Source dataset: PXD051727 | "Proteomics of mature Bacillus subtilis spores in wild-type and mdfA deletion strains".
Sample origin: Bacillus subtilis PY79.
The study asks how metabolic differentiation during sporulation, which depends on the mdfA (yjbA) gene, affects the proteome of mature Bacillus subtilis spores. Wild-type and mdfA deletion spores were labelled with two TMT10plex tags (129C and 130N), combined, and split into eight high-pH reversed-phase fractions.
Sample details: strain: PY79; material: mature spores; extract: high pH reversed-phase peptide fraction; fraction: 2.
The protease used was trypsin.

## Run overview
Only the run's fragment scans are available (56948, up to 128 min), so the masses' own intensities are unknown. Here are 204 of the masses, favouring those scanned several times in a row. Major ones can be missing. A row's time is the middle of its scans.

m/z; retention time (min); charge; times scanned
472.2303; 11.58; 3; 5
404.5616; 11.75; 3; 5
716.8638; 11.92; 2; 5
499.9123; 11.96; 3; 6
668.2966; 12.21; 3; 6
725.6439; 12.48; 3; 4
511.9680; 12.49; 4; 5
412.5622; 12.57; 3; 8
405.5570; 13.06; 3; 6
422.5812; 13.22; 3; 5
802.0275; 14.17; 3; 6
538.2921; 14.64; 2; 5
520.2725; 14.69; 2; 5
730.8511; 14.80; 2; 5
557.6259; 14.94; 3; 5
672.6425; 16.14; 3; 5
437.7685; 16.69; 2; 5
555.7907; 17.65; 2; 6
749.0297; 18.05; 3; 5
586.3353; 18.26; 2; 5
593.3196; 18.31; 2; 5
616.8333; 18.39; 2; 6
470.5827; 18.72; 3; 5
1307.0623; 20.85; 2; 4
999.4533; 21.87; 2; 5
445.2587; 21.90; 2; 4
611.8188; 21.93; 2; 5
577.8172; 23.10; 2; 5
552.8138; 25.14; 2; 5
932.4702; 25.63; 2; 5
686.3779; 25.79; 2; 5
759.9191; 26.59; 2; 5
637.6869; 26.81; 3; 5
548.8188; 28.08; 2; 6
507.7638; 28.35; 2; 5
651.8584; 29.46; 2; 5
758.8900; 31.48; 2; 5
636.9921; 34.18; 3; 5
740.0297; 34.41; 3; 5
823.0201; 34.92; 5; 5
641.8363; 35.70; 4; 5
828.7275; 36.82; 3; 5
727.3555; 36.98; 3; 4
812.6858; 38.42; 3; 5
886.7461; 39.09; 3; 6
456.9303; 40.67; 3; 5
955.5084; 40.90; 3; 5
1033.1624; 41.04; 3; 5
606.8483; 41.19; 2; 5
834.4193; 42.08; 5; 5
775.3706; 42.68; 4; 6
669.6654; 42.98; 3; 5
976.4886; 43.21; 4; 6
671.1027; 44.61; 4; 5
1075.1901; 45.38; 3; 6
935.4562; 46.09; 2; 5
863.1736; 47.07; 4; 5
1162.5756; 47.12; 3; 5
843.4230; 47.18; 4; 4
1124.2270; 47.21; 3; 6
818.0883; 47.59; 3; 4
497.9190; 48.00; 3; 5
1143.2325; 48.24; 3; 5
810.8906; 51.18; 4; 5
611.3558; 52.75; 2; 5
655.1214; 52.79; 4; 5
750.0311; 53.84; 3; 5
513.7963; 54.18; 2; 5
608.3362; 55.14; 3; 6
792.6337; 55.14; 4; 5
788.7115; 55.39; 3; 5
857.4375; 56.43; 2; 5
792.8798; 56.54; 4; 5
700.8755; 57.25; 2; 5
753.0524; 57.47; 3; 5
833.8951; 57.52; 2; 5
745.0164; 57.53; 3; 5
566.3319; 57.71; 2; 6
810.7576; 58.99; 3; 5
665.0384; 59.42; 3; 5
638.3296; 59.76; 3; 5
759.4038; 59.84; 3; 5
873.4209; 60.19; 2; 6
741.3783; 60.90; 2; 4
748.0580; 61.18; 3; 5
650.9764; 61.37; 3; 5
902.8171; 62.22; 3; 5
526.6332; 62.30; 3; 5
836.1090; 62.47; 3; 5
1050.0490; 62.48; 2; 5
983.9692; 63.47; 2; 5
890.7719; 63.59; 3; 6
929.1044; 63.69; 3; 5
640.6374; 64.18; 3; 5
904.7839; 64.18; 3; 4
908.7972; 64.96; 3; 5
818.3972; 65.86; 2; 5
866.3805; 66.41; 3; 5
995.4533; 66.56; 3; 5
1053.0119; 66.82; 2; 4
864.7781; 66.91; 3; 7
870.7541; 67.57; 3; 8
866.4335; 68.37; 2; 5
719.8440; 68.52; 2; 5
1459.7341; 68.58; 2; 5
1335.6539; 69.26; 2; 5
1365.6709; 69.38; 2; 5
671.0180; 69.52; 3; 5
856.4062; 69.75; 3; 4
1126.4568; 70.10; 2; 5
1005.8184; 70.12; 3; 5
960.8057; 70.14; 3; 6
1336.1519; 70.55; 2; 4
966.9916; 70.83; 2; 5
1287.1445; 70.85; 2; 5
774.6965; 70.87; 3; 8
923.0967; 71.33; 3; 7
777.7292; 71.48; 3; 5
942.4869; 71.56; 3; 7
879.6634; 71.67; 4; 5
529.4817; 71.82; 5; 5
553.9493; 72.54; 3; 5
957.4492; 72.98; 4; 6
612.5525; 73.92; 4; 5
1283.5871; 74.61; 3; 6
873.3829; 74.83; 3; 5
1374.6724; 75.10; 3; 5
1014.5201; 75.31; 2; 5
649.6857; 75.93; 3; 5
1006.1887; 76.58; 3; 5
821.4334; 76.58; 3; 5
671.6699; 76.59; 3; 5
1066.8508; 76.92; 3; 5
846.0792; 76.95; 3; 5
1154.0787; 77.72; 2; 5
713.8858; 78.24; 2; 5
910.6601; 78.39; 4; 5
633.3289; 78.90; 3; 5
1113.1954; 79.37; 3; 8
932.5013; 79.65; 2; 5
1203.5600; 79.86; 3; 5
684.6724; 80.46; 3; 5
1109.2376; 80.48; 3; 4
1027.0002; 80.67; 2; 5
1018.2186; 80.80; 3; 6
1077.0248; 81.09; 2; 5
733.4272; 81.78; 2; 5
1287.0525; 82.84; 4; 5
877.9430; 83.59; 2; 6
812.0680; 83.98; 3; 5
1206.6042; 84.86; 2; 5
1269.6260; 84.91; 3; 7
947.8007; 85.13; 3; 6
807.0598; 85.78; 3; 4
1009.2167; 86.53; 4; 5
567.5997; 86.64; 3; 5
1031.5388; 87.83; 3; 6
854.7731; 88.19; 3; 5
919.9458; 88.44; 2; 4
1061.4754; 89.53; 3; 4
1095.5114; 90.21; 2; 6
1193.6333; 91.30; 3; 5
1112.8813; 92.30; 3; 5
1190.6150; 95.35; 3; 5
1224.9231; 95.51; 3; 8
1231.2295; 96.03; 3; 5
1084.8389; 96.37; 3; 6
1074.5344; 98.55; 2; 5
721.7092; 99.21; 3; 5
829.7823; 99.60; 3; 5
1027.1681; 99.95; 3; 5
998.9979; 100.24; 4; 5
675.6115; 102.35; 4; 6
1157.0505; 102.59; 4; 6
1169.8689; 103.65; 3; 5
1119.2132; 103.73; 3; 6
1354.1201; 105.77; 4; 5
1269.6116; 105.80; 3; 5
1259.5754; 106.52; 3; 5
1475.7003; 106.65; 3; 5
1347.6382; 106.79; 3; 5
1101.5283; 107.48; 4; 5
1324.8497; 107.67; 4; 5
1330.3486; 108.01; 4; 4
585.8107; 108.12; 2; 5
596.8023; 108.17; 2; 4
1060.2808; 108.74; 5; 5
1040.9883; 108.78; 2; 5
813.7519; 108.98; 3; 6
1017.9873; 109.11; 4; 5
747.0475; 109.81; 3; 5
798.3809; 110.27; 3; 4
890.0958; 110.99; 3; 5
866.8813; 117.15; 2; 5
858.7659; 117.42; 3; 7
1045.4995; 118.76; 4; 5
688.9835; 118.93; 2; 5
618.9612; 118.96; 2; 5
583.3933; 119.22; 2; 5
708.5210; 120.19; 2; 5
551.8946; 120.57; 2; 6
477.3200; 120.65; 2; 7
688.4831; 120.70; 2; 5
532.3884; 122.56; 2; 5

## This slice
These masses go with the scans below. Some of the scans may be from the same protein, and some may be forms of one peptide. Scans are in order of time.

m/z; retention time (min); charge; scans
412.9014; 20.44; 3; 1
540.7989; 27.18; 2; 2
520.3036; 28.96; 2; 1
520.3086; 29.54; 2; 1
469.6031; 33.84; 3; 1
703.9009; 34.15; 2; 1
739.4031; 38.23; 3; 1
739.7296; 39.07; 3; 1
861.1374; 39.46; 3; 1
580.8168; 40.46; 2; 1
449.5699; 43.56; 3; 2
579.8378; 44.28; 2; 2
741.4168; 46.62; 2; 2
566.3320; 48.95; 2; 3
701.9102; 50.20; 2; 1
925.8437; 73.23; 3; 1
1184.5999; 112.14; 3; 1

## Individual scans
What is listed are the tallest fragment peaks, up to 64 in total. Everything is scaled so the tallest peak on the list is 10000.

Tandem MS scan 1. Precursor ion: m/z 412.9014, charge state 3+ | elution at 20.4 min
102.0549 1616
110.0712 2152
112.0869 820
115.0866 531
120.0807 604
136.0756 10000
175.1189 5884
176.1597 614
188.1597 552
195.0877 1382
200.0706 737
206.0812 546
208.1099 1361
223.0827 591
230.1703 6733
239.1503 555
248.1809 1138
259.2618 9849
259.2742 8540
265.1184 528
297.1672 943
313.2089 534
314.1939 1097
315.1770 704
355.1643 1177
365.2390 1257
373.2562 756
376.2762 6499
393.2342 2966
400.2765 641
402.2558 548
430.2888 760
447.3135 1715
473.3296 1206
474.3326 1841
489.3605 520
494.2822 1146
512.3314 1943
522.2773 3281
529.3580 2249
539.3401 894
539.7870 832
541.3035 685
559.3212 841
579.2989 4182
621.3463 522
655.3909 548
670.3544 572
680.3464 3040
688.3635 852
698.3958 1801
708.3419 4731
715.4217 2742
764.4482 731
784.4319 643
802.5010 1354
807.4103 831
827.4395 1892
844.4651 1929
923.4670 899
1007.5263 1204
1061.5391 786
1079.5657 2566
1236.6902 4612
Matched peaks: {"175.1189": "y1 +R", "430.2888": "y3 +VR", "529.3580": "y4 +V", "715.4217": "y6 +GE", "844.4651": "y7 +E", "393.2342": "b1 +[+229.1629]-Y", "522.2773": "b2 +E", "579.2989": "b3 +G", "708.3419": "b4 +E", "807.4103": "b5 +V", "313.2089": "y2-18", "314.1939": "y2-17", "512.3314": "y4-17", "698.3958": "y6-17", "827.4395": "y7-17", "365.2390": "a1", "494.2822": "a2", "680.3464": "a4", "1236.6902": "precursor", "102.0549": "immonium E", "112.0869": "immonium R-17", "136.0756": "immonium Y", "230.1703": "cleaved tag"}
Best candidate: [+229.1629]-YEGEVVRR
Confidence in the match: 99%
Protein: Large ribosomal subunit protein uL6 (rplF, P46898)

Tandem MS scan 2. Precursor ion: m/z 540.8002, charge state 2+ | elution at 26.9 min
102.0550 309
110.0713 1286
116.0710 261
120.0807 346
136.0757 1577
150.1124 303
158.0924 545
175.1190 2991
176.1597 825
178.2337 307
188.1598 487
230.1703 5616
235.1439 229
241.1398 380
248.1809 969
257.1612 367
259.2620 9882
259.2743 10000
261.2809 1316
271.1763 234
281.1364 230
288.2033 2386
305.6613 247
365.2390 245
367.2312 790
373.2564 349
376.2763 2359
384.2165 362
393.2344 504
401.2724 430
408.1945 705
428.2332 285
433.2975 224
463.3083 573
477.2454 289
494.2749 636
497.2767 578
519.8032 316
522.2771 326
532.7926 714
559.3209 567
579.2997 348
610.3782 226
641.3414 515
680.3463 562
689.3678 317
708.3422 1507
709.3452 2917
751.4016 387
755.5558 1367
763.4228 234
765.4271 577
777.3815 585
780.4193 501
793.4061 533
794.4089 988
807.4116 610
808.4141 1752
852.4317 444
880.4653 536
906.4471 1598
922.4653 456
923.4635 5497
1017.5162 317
Compared with scan 1, this peptide measures about 156.10 Da lighter. The peaks in common include that scan's b1, b2, b3, b4, b5 and y1. Moved by the same mass: scan 1's y4 to 373.2564 (y3 here), y6 to 559.3209 (y5 here).
Matched peaks: {"175.1190": "y1 +R", "373.2564": "y3 +VV", "559.3209": "y5 +GE", "393.2344": "b1 +[+229.1629]-Y", "522.2771": "b2 +E", "579.2997": "b3 +G", "708.3422": "b4 +E", "807.4116": "b5 +V", "158.0924": "y1-17", "257.1612": "y2-17", "365.2390": "a1", "680.3463": "a4", "102.0550": "immonium E", "136.0757": "immonium Y", "230.1703": "cleaved tag"}
Best candidate: [+229.1629]-YEGEVVR
Confidence in the match: 90%
Protein: Large ribosomal subunit protein uL6 (rplF, P46898)

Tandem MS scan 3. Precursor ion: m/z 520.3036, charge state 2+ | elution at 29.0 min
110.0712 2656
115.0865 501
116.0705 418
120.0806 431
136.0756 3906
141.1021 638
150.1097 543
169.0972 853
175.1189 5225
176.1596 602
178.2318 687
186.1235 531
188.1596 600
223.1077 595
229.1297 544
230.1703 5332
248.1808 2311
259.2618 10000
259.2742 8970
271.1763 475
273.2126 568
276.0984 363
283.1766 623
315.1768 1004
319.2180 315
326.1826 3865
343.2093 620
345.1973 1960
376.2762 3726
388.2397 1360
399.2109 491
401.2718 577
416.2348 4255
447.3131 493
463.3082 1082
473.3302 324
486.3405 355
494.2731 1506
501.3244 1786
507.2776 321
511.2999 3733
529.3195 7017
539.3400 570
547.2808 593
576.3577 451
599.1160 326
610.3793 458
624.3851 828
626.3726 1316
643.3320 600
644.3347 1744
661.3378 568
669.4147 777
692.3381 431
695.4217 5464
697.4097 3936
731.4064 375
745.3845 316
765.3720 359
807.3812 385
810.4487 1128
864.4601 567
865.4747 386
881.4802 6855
Matched peaks: {"175.1189": "y1 +R", "343.2093": "y3 +PA", "511.2999": "y5 +PA", "624.3851": "y6 +I", "695.4217": "y7 +A", "345.1973": "b1 +[+229.1629]-D", "416.2348": "b2 +A", "529.3195": "b3 +I", "626.3726": "b4 +P", "697.4097": "b5 +A", "229.1297": "y2-17", "326.1826": "y3-17", "494.2731": "y5-17", "388.2397": "a2", "501.3244": "a3", "669.4147": "a5", "230.1703": "cleaved tag"}
Best candidate: [+229.1629]-DAIPAPAR
Confidence in the match: 90%
Protein: Ribosomal RNA small subunit methyltransferase H (rsmH, Q07876)

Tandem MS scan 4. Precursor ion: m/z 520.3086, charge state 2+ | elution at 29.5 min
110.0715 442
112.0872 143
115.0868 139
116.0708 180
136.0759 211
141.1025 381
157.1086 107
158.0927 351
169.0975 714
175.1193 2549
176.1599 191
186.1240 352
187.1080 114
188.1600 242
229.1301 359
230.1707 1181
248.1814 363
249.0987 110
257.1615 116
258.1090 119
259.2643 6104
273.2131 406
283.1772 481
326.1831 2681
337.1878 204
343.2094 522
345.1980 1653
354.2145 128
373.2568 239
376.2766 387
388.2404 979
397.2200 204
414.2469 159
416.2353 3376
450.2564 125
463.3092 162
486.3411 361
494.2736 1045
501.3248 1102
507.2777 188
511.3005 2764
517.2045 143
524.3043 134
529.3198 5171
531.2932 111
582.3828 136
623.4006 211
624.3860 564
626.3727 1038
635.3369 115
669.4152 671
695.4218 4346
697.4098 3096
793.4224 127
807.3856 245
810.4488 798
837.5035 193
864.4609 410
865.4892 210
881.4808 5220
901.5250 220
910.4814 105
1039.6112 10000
Same precursor as scan 3. Shared peaks include scan 3's b3, b4, b5, y1, y3, y5, y6 and y7.
Matched peaks: {"175.1193": "y1 +R", "343.2094": "y3 +PA", "414.2469": "y4 +A", "511.3005": "y5 +P", "624.3860": "y6 +I", "695.4218": "y7 +A", "345.1980": "b1 +[+229.1629]-D", "416.2353": "b2 +A", "529.3198": "b3 +I", "626.3727": "b4 +P", "697.4098": "b5 +A", "157.1086": "y1-18", "158.0927": "y1-17", "229.1301": "y2-17", "326.1831": "y3-17", "397.2200": "y4-17", "494.2736": "y5-17", "388.2404": "a2", "501.3248": "a3", "669.4152": "a5", "1039.6112": "precursor", "141.1025": "int(PA-28)", "169.0975": "int(PA)", "337.1878": "int(PAPA)", "112.0872": "immonium R-17", "230.1707": "cleaved tag"}
Best candidate: [+229.1629]-DAIPAPAR
Confidence in the match: 99%
Protein: Ribosomal RNA small subunit methyltransferase H (rsmH, Q07876)

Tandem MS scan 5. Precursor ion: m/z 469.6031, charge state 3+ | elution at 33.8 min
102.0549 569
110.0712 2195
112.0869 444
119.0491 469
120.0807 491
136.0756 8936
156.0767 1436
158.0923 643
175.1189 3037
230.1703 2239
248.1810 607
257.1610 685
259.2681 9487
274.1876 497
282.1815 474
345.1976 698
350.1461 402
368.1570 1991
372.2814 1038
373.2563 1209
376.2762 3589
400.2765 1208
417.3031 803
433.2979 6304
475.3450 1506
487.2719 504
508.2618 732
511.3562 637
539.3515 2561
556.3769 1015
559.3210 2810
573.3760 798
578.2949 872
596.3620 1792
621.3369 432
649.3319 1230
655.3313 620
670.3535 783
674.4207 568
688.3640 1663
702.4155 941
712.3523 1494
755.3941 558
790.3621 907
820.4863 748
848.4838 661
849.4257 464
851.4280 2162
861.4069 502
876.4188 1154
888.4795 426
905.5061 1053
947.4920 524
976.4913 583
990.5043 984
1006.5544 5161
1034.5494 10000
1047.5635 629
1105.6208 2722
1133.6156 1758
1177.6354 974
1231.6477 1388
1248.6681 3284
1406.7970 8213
Against scan 2, the neutral mass is about 326.20 Da heavier. The peaks in common include scan 2's y1, y3 and y5. Shifted by that mass: that scan's b2 to 848.4838 (b5 here), b3 to 905.5061 (b6 here), b4 to 1034.5494 (b7 here), b5 to 1133.6156 (b8 here).
Matched peaks: {"175.1189": "y1 +R", "274.1876": "y2 +V", "373.2563": "y3 +V", "559.3210": "y5 +GE", "688.3640": "y6 +E", "851.4280": "y7 +Y", "400.2765": "b2 +[+229.1629]-GI", "556.3769": "b3 +R", "848.4838": "b5 +YE", "905.5061": "b6 +G", "1034.5494": "b7 +E", "1133.6156": "b8 +V", "158.0923": "y1-17", "257.1610": "y2-17", "670.3535": "y6-18", "990.5043": "y8-17", "539.3515": "b3-17", "702.4155": "b4-17", "888.4795": "b6-17", "372.2814": "a2", "820.4863": "a5", "1006.5544": "a7", "1105.6208": "a8", "1406.7970": "precursor", "102.0549": "immonium E", "112.0869": "immonium R-17", "136.0756": "immonium Y", "230.1703": "cleaved tag"}
Best candidate: [+229.1629]-GIRYEGEVVR
Confidence in the match: 99%
Protein: Large ribosomal subunit protein uL6 (rplF, P46898)

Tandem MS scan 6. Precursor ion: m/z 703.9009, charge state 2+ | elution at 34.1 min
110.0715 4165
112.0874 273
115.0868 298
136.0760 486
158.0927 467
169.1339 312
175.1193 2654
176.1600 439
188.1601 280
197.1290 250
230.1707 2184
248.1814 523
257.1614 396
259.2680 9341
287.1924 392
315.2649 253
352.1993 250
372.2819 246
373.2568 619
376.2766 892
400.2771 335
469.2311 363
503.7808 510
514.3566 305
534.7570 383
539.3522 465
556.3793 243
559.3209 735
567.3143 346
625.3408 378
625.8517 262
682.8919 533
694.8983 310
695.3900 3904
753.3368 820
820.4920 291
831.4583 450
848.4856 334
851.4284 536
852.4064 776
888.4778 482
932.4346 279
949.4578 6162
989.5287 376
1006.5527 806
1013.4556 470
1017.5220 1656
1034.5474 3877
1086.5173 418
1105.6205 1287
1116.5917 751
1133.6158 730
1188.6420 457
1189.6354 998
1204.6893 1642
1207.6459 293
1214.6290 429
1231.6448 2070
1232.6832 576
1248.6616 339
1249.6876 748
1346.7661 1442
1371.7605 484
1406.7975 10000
The same neutral mass as scan 5, in a different charge state and at about the same time. Shared peaks include scan 5's b3, b5, b7, b8, y1, y3, y5 and y7.
Matched peaks: {"175.1193": "y1 +R", "373.2568": "y3 +VV", "559.3209": "y5 +GE", "851.4284": "y7 +YE", "287.1924": "b1 +[+229.1629]-G", "400.2771": "b2 +I", "556.3793": "b3 +R", "848.4856": "b5 +YE", "1034.5474": "b7 +GE", "1133.6158": "b8 +V", "567.3143": "b8^2", "1232.6832": "b9 +V", "158.0927": "y1-17", "257.1614": "y2-17", "539.3522": "b3-17", "831.4583": "b5-17", "888.4778": "b6-17", "1017.5220": "b7-17", "1116.5917": "b8-17", "372.2819": "a2", "820.4920": "a5", "1006.5527": "a7", "1105.6205": "a8", "1204.6893": "a9", "694.8983": "precursor-18^2", "695.3900": "precursor-17^2", "1406.7975": "precursor", "112.0874": "immonium R-17", "136.0760": "immonium Y", "230.1707": "cleaved tag"}
Best candidate: [+229.1629]-GIRYEGEVVR
Confidence in the match: 99%
Protein: Large ribosomal subunit protein uL6 (rplF, P46898)

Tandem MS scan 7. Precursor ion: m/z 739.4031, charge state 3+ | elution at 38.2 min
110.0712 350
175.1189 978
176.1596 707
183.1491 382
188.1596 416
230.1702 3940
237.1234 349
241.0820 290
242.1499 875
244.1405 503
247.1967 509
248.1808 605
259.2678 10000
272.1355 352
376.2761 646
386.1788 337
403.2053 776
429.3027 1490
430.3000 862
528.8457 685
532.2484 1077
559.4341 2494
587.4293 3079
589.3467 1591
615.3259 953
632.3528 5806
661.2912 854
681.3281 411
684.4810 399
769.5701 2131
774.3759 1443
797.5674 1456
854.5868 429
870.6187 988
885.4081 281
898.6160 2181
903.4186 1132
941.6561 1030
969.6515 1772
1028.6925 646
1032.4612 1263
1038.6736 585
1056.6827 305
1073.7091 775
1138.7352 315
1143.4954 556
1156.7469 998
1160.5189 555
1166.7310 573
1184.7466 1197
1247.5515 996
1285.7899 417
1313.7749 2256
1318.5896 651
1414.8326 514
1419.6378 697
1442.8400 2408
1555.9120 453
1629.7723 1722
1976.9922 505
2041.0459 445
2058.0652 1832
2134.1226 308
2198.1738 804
Matched peaks: {"175.1189": "y1 +R", "403.2053": "y3 +NN", "532.2484": "y4 +E", "661.2912": "y5 +E", "774.3759": "y6 +L", "903.4186": "y7 +E", "1032.4612": "y8 +E", "1160.5189": "y9 +Q", "1247.5515": "y10 +S", "1318.5896": "y11 +A", "1419.6378": "y12 +T", "1629.7723": "y14 +PI", "587.4293": "b1 +[+229.1629]-K[+229.1629]", "684.4810": "b2 +P", "797.5674": "b3 +I", "898.6160": "b4 +T", "969.6515": "b5 +A", "1056.6827": "b6 +S", "528.8457": "b6^2", "1184.7466": "b7 +Q", "1313.7749": "b8 +E", "1442.8400": "b9 +E", "1555.9120": "b10 +L", "272.1355": "y2-17", "386.1788": "y3-17", "885.4081": "y7-18", "1143.4954": "y9-17", "1038.6736": "b6-18", "1166.7310": "b7-18", "559.4341": "a1", "769.5701": "a3", "870.6187": "a4", "941.6561": "a5", "1028.6925": "a6", "1156.7469": "a7", "1285.7899": "a8", "1414.8326": "a9", "230.1702": "cleaved tag"}
Best candidate: [+229.1629]-K[+229.1629]PITASQEELEENNR
Confidence in the match: 99%
Protein: Ribosomal RNA small subunit methyltransferase H (rsmH, Q07876)

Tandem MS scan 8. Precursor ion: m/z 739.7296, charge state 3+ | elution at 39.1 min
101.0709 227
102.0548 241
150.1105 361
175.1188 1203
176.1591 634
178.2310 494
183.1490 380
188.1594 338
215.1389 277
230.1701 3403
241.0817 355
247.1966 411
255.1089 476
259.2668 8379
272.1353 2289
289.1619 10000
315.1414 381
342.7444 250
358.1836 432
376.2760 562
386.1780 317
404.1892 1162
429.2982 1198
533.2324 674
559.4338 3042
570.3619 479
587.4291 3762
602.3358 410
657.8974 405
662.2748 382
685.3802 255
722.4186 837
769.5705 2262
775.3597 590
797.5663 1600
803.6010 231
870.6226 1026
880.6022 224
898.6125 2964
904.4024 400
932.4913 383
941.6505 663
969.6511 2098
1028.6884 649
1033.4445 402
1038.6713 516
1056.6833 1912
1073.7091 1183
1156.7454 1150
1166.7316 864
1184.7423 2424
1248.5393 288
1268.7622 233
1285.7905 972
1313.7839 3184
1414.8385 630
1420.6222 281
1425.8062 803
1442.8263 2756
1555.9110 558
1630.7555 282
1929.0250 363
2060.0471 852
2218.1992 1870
Relative to scan 7, the neutral mass is about 0.98 Da heavier. Shared peaks include scan 7's b4, b5, b6, b7, b8, b9, b10 and y1. Shifted by that mass: that scan's y3 to 404.1892, y4 to 533.2324, y5 to 662.2748, y6 to 775.3597, y7 to 904.4024.
Matched peaks: {"175.1188": "y1 +R", "289.1619": "y2 +N", "404.1892": "y3 +N[+0.9840]", "533.2324": "y4 +E", "662.2748": "y5 +E", "775.3597": "y6 +L", "904.4024": "y7 +E", "1033.4445": "y8 +E", "1248.5393": "y10 +SQ", "1420.6222": "y12 +TA", "1630.7555": "y14 +PI", "587.4291": "b1 +[+229.1629]-K[+229.1629]", "342.7444": "b2^2 +P", "797.5663": "b3 +I", "898.6125": "b4 +T", "969.6511": "b5 +A", "1056.6833": "b6 +S", "1184.7423": "b7 +Q", "1313.7839": "b8 +E", "1442.8263": "b9 +E", "1555.9110": "b10 +L", "1929.0250": "b13 +EEN[+0.9840]", "272.1353": "y2-17", "386.1780": "y3-18", "880.6022": "b4-18", "1038.6713": "b6-18", "1166.7316": "b7-18", "1425.8062": "b9-17", "559.4338": "a1", "769.5705": "a3", "870.6226": "a4", "941.6505": "a5", "1028.6884": "a6", "1156.7454": "a7", "1285.7905": "a8", "1414.8385": "a9", "215.1389": "int(IT)", "101.0709": "immonium Q", "102.0548": "immonium E", "230.1701": "cleaved tag"}
Best candidate: [+229.1629]-K[+229.1629]PITASQEELEEN[+0.9840]NR
Confidence in the match: 99%
Protein: Ribosomal RNA small subunit methyltransferase H (rsmH, Q07876)

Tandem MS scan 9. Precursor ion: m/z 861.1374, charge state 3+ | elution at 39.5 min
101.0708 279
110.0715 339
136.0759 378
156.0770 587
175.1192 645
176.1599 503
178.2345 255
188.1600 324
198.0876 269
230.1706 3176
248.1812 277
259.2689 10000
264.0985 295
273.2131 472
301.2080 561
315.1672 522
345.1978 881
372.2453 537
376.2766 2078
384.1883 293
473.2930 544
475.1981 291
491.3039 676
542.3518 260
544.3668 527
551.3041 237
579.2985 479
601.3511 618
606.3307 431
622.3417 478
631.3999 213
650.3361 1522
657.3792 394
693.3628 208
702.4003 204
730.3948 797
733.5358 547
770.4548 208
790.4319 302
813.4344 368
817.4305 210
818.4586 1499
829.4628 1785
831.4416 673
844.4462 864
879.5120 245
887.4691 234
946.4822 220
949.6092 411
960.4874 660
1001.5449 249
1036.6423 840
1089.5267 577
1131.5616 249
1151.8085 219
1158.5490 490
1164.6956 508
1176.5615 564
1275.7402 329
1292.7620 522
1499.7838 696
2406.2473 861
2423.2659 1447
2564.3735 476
Matched peaks: {"376.2766": "y1 +K[+229.1629]", "733.5358": "y2 +K[+229.1629]", "949.6092": "y4 +SE", "1036.6423": "y5 +S", "1164.6956": "y6 +Q", "1292.7620": "y7 +Q", "301.2080": "b1 +[+229.1629]-A", "372.2453": "b2 +A", "473.2930": "b3 +T", "601.3511": "b4 +Q", "730.3948": "b5 +E", "831.4416": "b6 +T", "960.4874": "b7 +E", "1089.5267": "b8 +E", "1176.5615": "b9 +S", "1275.7402": "y7-17", "813.4344": "b6-18", "1158.5490": "b9-18", "273.2131": "a1", "702.4003": "a5", "101.0708": "immonium Q", "230.1706": "cleaved tag"}
Best candidate: [+229.1629]-AATQETEESIQQSSEK[+229.1629]K[+229.1629]
Confidence in the match: 99%
Protein: Stage II sporulation protein Q (spoIIQ, P71044)

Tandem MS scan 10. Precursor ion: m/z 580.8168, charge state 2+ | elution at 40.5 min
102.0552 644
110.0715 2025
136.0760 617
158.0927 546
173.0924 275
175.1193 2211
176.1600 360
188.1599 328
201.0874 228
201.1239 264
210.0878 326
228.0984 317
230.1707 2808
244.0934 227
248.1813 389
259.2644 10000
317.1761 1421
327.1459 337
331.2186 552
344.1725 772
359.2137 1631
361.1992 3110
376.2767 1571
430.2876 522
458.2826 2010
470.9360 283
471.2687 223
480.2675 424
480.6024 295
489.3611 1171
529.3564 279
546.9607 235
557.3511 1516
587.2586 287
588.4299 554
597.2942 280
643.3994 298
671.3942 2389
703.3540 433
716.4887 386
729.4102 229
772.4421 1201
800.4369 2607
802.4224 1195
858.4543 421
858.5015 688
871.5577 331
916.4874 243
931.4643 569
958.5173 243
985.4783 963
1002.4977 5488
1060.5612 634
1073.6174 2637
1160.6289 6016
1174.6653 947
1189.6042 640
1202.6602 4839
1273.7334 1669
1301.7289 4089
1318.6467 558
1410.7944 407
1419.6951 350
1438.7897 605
Matched peaks: {"175.1193": "y1 +R", "361.1992": "y2 +W", "703.3540": "y5 +VNE", "802.4224": "y6 +V", "359.2137": "b1 +[+229.1629]-E", "458.2826": "b2 +V", "557.3511": "b3 +V", "671.3942": "b4 +N", "800.4369": "b5 +E", "158.0927": "y1-17", "344.1725": "y2-17", "587.2586": "y4-17", "331.2186": "a1", "430.2876": "a2", "529.3564": "a3", "643.3994": "a4", "772.4421": "a5", "1160.6289": "precursor", "102.0552": "immonium E", "230.1707": "cleaved tag"}
Best candidate: [+229.1629]-EVVNEWR
Confidence in the match: 99%
Protein: Ribosomal RNA small subunit methyltransferase H (rsmH, Q07876)

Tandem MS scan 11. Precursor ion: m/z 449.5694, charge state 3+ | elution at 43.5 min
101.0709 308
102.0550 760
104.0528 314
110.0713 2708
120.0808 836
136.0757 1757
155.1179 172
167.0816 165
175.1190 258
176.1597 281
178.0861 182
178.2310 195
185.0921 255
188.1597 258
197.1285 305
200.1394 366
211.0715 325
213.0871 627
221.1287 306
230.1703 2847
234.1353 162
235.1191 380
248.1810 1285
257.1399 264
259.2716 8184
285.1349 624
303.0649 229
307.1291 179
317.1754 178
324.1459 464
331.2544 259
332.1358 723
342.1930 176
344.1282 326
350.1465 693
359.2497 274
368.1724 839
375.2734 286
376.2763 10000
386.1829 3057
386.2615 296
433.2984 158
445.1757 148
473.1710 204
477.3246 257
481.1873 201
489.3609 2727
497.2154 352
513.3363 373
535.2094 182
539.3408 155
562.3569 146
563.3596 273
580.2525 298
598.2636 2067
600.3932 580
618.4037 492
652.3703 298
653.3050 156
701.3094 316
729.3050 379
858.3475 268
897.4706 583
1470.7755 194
Matched peaks: {"376.2763": "y1 +K[+229.1629]", "489.3609": "y2 +I", "618.4037": "y3 +E", "386.1829": "b3 +TFH", "598.2636": "b5 +PD", "729.3050": "b6 +M", "858.3475": "b7 +E", "359.2497": "y1-17", "600.3932": "y3-18", "368.1724": "b3-18", "580.2525": "b5-18", "221.1287": "a2", "701.3094": "a6", "185.0921": "int(PD-28)", "213.0871": "int(PD)", "235.1191": "int(HP)", "257.1399": "int(FH-28)", "285.1349": "int(FH)", "344.1282": "int(PDM)", "350.1465": "int(HPD)", "473.1710": "int(PDME)", "481.1873": "int(HPDM)", "497.2154": "int(FHPD)", "102.0550": "immonium E", "104.0528": "immonium M", "110.0713": "immonium H", "120.0808": "immonium F", "230.1703": "cleaved tag"}
Best candidate: TFHPDMEIK[+229.1629]
Confidence in the match: 99%
Protein: Large ribosomal subunit protein uL6 (rplF, P46898)

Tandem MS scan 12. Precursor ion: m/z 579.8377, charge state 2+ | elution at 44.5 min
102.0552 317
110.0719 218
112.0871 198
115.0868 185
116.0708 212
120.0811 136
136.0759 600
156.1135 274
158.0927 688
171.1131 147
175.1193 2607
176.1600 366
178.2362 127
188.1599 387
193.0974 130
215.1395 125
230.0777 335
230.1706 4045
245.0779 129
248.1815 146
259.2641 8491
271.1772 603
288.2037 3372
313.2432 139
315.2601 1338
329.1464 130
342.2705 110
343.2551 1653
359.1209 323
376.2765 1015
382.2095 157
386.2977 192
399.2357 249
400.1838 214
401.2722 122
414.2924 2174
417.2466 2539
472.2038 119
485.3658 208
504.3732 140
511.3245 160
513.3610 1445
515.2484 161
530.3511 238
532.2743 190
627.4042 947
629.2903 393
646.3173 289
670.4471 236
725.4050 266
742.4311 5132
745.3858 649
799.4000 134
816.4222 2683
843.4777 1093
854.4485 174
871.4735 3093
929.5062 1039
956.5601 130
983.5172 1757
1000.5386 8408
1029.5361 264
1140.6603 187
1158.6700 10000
Matched peaks: {"175.1193": "y1 +R", "288.2037": "y2 +L", "417.2466": "y3 +E", "532.2743": "y4 +D", "646.3173": "y5 +N", "745.3858": "y6 +V", "816.4222": "y7 +A", "343.2551": "b1 +[+229.1629]-I", "414.2924": "b2 +A", "513.3610": "b3 +V", "627.4042": "b4 +N", "742.4311": "b5 +D", "871.4735": "b6 +E", "158.0927": "y1-17", "271.1772": "y2-17", "399.2357": "y3-18", "515.2484": "y4-17", "629.2903": "y5-17", "799.4000": "y7-17", "725.4050": "b5-17", "854.4485": "b6-17", "315.2601": "a1", "386.2977": "a2", "485.3658": "a3", "843.4777": "a6", "1158.6700": "precursor", "171.1131": "int(AV)", "230.0777": "int(ND)", "245.0779": "int(DE)", "329.1464": "int(VND)", "359.1209": "int(NDE)", "400.1838": "int(AVND)", "472.2038": "int(NDEL)", "102.0552": "immonium E", "112.0871": "immonium R-17", "230.1706": "cleaved tag"}
Best candidate: [+229.1629]-IAVNDELR
Confidence in the match: 99%
Protein: Ribosomal RNA small subunit methyltransferase H (rsmH, Q07876)

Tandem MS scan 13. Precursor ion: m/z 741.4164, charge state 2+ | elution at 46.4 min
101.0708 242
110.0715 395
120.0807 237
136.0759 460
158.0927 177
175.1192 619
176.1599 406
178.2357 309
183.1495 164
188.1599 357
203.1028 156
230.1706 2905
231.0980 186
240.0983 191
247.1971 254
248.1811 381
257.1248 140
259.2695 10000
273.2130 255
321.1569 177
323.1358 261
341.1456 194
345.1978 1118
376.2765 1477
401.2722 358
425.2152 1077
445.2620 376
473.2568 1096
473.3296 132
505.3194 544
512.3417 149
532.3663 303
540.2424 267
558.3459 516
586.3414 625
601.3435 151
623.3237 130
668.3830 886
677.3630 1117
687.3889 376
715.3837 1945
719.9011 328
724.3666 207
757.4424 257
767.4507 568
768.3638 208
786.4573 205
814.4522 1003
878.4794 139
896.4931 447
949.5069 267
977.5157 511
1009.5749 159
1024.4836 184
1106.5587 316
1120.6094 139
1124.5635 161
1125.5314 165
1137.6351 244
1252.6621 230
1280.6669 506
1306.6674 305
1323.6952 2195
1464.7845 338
Matched peaks: {"376.2765": "y1 +K[+229.1629]", "505.3194": "y2 +E", "668.3830": "y3 +Y", "767.4507": "y4 +V", "896.4931": "y5 +E", "1009.5749": "y6 +I", "1137.6351": "y7 +Q", "345.1978": "b1 +[+229.1629]-D", "473.2568": "b2 +Q", "586.3414": "b3 +I", "715.3837": "b4 +E", "814.4522": "b5 +V", "977.5157": "b6 +Y", "1106.5587": "b7 +E", "878.4794": "y5-18", "1120.6094": "y7-17", "445.2620": "a2", "558.3459": "a3", "687.3889": "a4", "786.4573": "a5", "101.0708": "immonium Q", "136.0759": "immonium Y", "230.1706": "cleaved tag"}
Best candidate: [+229.1629]-DQIEVYEK[+229.1629]
Confidence in the match: 99%
Protein: Uncharacterized protein YnfE (ynfE, Q45069)

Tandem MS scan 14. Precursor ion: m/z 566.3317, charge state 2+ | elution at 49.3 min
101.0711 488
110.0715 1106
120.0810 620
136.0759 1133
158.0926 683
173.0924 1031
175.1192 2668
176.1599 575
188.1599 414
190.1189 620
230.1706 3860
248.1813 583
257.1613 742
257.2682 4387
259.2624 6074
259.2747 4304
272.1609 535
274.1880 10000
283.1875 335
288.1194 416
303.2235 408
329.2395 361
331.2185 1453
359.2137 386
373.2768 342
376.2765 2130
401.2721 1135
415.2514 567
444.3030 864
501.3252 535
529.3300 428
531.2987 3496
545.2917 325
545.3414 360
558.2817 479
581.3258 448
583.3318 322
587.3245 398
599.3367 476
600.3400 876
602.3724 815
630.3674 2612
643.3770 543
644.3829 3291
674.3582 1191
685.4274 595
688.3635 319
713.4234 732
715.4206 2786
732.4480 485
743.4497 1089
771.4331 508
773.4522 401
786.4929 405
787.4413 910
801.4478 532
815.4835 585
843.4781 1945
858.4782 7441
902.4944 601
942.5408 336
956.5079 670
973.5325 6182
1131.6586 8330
Matched peaks: {"175.1192": "y1 +R", "274.1880": "y2 +V", "688.3635": "y6", "801.4478": "y7 +L", "331.2185": "b1 +[+229.1629]-T", "444.3030": "b2 +L", "501.3252": "b3 +G", "630.3674": "b4 +E", "743.4497": "b5 +L", "858.4782": "b6 +D", "158.0926": "y1-17", "257.1613": "y2-17", "303.2235": "a1", "602.3724": "a4", "1131.6586": "precursor", "230.1706": "cleaved tag"}
Best candidate: [+229.1629]-TLGELDVR
Confidence in the match: 99%
Protein: K(+)/H(+) antiporter subunit KhtT (khtT, O07535)
Apparently also in the isolation window: [+229.1629]-EVESLIGR, 2+, precursor 566.33. Ions: y5 545.3414, b3 587.3245, b4 674.3582, y7 773.4522, b5 787.4413

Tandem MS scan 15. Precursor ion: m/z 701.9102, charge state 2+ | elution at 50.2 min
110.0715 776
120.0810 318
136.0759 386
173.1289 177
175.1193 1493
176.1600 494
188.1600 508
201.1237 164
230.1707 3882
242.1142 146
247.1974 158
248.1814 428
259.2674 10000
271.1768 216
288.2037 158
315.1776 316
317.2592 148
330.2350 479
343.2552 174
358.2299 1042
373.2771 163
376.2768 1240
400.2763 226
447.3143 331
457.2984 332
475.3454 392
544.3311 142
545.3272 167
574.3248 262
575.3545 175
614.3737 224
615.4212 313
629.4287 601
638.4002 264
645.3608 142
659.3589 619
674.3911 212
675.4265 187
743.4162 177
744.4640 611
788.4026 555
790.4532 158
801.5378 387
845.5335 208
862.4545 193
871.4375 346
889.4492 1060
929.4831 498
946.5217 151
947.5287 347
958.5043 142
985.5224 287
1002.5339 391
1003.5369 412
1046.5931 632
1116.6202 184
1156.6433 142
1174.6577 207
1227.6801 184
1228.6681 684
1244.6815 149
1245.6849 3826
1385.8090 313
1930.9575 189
Matched peaks: {"175.1193": "y1 +R", "288.2037": "y2 +I", "615.4212": "y5 +TII", "744.4640": "y6 +E", "946.5217": "y8 +SD", "358.2299": "b1 +[+229.1629]-Q", "457.2984": "b2 +V", "544.3311": "b3 +S", "659.3589": "b4 +D", "788.4026": "b5 +E", "889.4492": "b6 +T", "1002.5339": "b7 +I", "271.1768": "y2-17", "871.4375": "b6-18", "330.2350": "a1", "230.1707": "cleaved tag", "1003.5369": "b7 isotope"}
Best candidate: [+229.1629]-QVSDETIIIR
Confidence in the match: 99%
Protein: Spore coat protein X (cotX, Q08313)

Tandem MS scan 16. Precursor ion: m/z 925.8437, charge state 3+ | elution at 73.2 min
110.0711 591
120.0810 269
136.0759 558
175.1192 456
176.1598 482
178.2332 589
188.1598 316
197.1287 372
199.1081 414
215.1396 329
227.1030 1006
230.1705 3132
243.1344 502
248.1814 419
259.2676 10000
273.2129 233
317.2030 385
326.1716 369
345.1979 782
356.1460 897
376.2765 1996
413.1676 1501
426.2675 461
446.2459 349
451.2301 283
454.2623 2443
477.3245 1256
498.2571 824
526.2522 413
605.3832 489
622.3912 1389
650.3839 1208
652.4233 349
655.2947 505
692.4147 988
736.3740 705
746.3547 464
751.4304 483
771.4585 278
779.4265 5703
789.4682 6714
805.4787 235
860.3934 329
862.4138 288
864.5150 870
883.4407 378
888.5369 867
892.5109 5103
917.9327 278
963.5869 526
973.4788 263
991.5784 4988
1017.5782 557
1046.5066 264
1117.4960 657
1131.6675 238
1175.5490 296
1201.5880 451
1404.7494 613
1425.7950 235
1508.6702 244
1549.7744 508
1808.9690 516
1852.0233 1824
Matched peaks: {"376.2765": "y1 +K[+229.1629]", "477.3245": "y2 +T", "605.3832": "y3 +Q", "692.4147": "y4 +S", "789.4682": "y5 +P", "888.5369": "y6 +V", "1017.5782": "y7 +E", "317.2030": "b1 +[+229.1629]-S", "454.2623": "b2 +H", "650.3839": "b4 +PV", "779.4265": "b5 +E", "892.5109": "b6 +I", "991.5784": "b7 +V", "771.4585": "y5-18", "426.2675": "a2", "622.3912": "a4", "751.4304": "a5", "864.5150": "a6", "963.5869": "a7", "197.1287": "int(PV)", "199.1081": "int(PE-28)", "215.1396": "int(EI-28)", "227.1030": "int(PE)", "243.1344": "int(EI)", "326.1716": "int(PVE)", "356.1460": "int(PEE)", "413.1676": "int(PEEG)", "526.2522": "int(PEEGI)", "655.2947": "int(PEEGIE)", "110.0711": "immonium H", "230.1705": "cleaved tag"}
Best candidate: [+229.1629]-SHPVEIVPEEGIEIEVPSQTK[+229.1629]
Confidence in the match: 99%
Protein: Large ribosomal subunit protein uL6 (rplF, P46898)

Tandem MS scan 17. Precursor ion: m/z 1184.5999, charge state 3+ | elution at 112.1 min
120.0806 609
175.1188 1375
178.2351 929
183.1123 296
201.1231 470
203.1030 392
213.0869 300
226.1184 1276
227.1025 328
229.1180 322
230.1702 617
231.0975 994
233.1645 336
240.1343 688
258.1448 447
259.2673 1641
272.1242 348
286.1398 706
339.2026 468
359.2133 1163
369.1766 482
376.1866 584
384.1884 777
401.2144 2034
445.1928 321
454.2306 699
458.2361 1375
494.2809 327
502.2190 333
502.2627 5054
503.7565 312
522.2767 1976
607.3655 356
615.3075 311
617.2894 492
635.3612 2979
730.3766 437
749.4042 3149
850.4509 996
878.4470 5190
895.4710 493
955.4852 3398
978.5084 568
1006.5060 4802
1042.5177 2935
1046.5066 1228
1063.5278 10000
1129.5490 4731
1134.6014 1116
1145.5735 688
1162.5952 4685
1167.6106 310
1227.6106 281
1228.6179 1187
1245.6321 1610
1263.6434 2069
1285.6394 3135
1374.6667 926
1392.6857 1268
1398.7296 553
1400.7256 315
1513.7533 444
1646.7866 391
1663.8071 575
Matched peaks: {"175.1188": "y1 +R", "401.2144": "y3 +PE", "502.2627": "y4 +T", "617.2894": "y5 +D", "730.3766": "y6 +L", "955.4852": "y8 +PQ", "1042.5177": "y9 +S", "1129.5490": "y10 +S", "1228.6179": "y11 +V", "1285.6394": "y12 +G", "1398.7296": "y13 +L", "1513.7533": "y14 +D", "359.2133": "b1 +[+229.1629]-E", "522.2767": "b2 +Y", "635.3612": "b3 +L", "749.4042": "b4 +N", "878.4470": "b5 +E", "1006.5060": "b6 +Q", "1063.5278": "b7 +G", "1162.5952": "b8 +V", "1263.6434": "b9 +T", "1392.6857": "b10 +E", "1663.8071": "b13 +VDG", "384.1884": "y3-17", "1046.5066": "b7-17", "1145.5735": "b8-17", "1245.6321": "b9-18", "1374.6667": "b10-18", "1646.7866": "b13-17", "494.2809": "a2", "607.3655": "a3", "850.4509": "a5", "978.5084": "a6", "1134.6014": "a8", "183.1123": "int(VT-18)", "201.1231": "int(VT)", "203.1030": "int(TE-28)", "213.0869": "int(TE-18)", "226.1184": "int(PQ)", "227.1025": "int(PE)", "229.1180": "int(EV)", "231.0975": "int(TE)", "240.1343": "int(GVT-18)", "258.1448": "int(GVT)", "272.1242": "int(VDG)", "286.1398": "int(DGI)", "339.2026": "int(PQL)", "376.1866": "int(LFD)", "445.1928": "int(TEVD)", "454.2306": "int(PQLD)", "120.0806": "immonium F", "230.1702": "cleaved tag"}
Best candidate: [+229.1629]-EYLNEQGVTEVDGILFDLGVSSPQLDTPER isolated at M+2
Confidence in the match: 99%
Protein: Ribosomal RNA small subunit methyltransferase H (rsmH, Q07876)

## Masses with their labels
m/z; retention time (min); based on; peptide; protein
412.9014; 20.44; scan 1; [+229.1629]-YEGEVVRR; rplF
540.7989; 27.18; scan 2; [+229.1629]-YEGEVVR; rplF
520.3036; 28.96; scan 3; [+229.1629]-DAIPAPAR; rsmH
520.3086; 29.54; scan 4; [+229.1629]-DAIPAPAR; rsmH
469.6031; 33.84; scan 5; [+229.1629]-GIRYEGEVVR; rplF
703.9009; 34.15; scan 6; [+229.1629]-GIRYEGEVVR; rplF
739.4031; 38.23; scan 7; [+229.1629]-K[+229.1629]PITASQEELEENNR; rsmH
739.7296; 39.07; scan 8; [+229.1629]-K[+229.1629]PITASQEELEEN[+0.9840]NR; rsmH
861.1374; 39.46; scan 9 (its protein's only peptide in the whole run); [+229.1629]-AATQETEESIQQSSEK[+229.1629]K[+229.1629]; spoIIQ (rests on one peptide)
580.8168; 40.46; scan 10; [+229.1629]-EVVNEWR; rsmH
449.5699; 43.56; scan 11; TFHPDMEIK[+229.1629]; rplF
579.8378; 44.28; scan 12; [+229.1629]-IAVNDELR; rsmH
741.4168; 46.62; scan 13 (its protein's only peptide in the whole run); [+229.1629]-DQIEVYEK[+229.1629]; ynfE (rests on one peptide)
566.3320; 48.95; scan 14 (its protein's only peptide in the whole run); [+229.1629]-TLGELDVR; khtT (rests on one peptide)
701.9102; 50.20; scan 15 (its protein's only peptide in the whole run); [+229.1629]-QVSDETIIIR; cotX (rests on one peptide)
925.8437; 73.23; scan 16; [+229.1629]-SHPVEIVPEEGIEIEVPSQTK[+229.1629]; rplF
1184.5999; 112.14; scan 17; [+229.1629]-EYLNEQGVTEVDGILFDLGVSSPQLDTPER isolated at M+2; rsmH

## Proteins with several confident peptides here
- Scans 1, 2, 5, 6, 11 and 16: 5 peptides of Large ribosomal subunit protein uL6 (rplF, P46898). These scans cover residues 37-45, 111-131 and 162-172 of its 179 residues.
- Scans 3, 4, 7, 8, 10, 12 and 17: 5 peptides of Ribosomal RNA small subunit methyltransferase H (rsmH, Q07876). These scans cover residues 84-113, 137-143, 188-195, 211-218 and 284-298 of its 311 residues.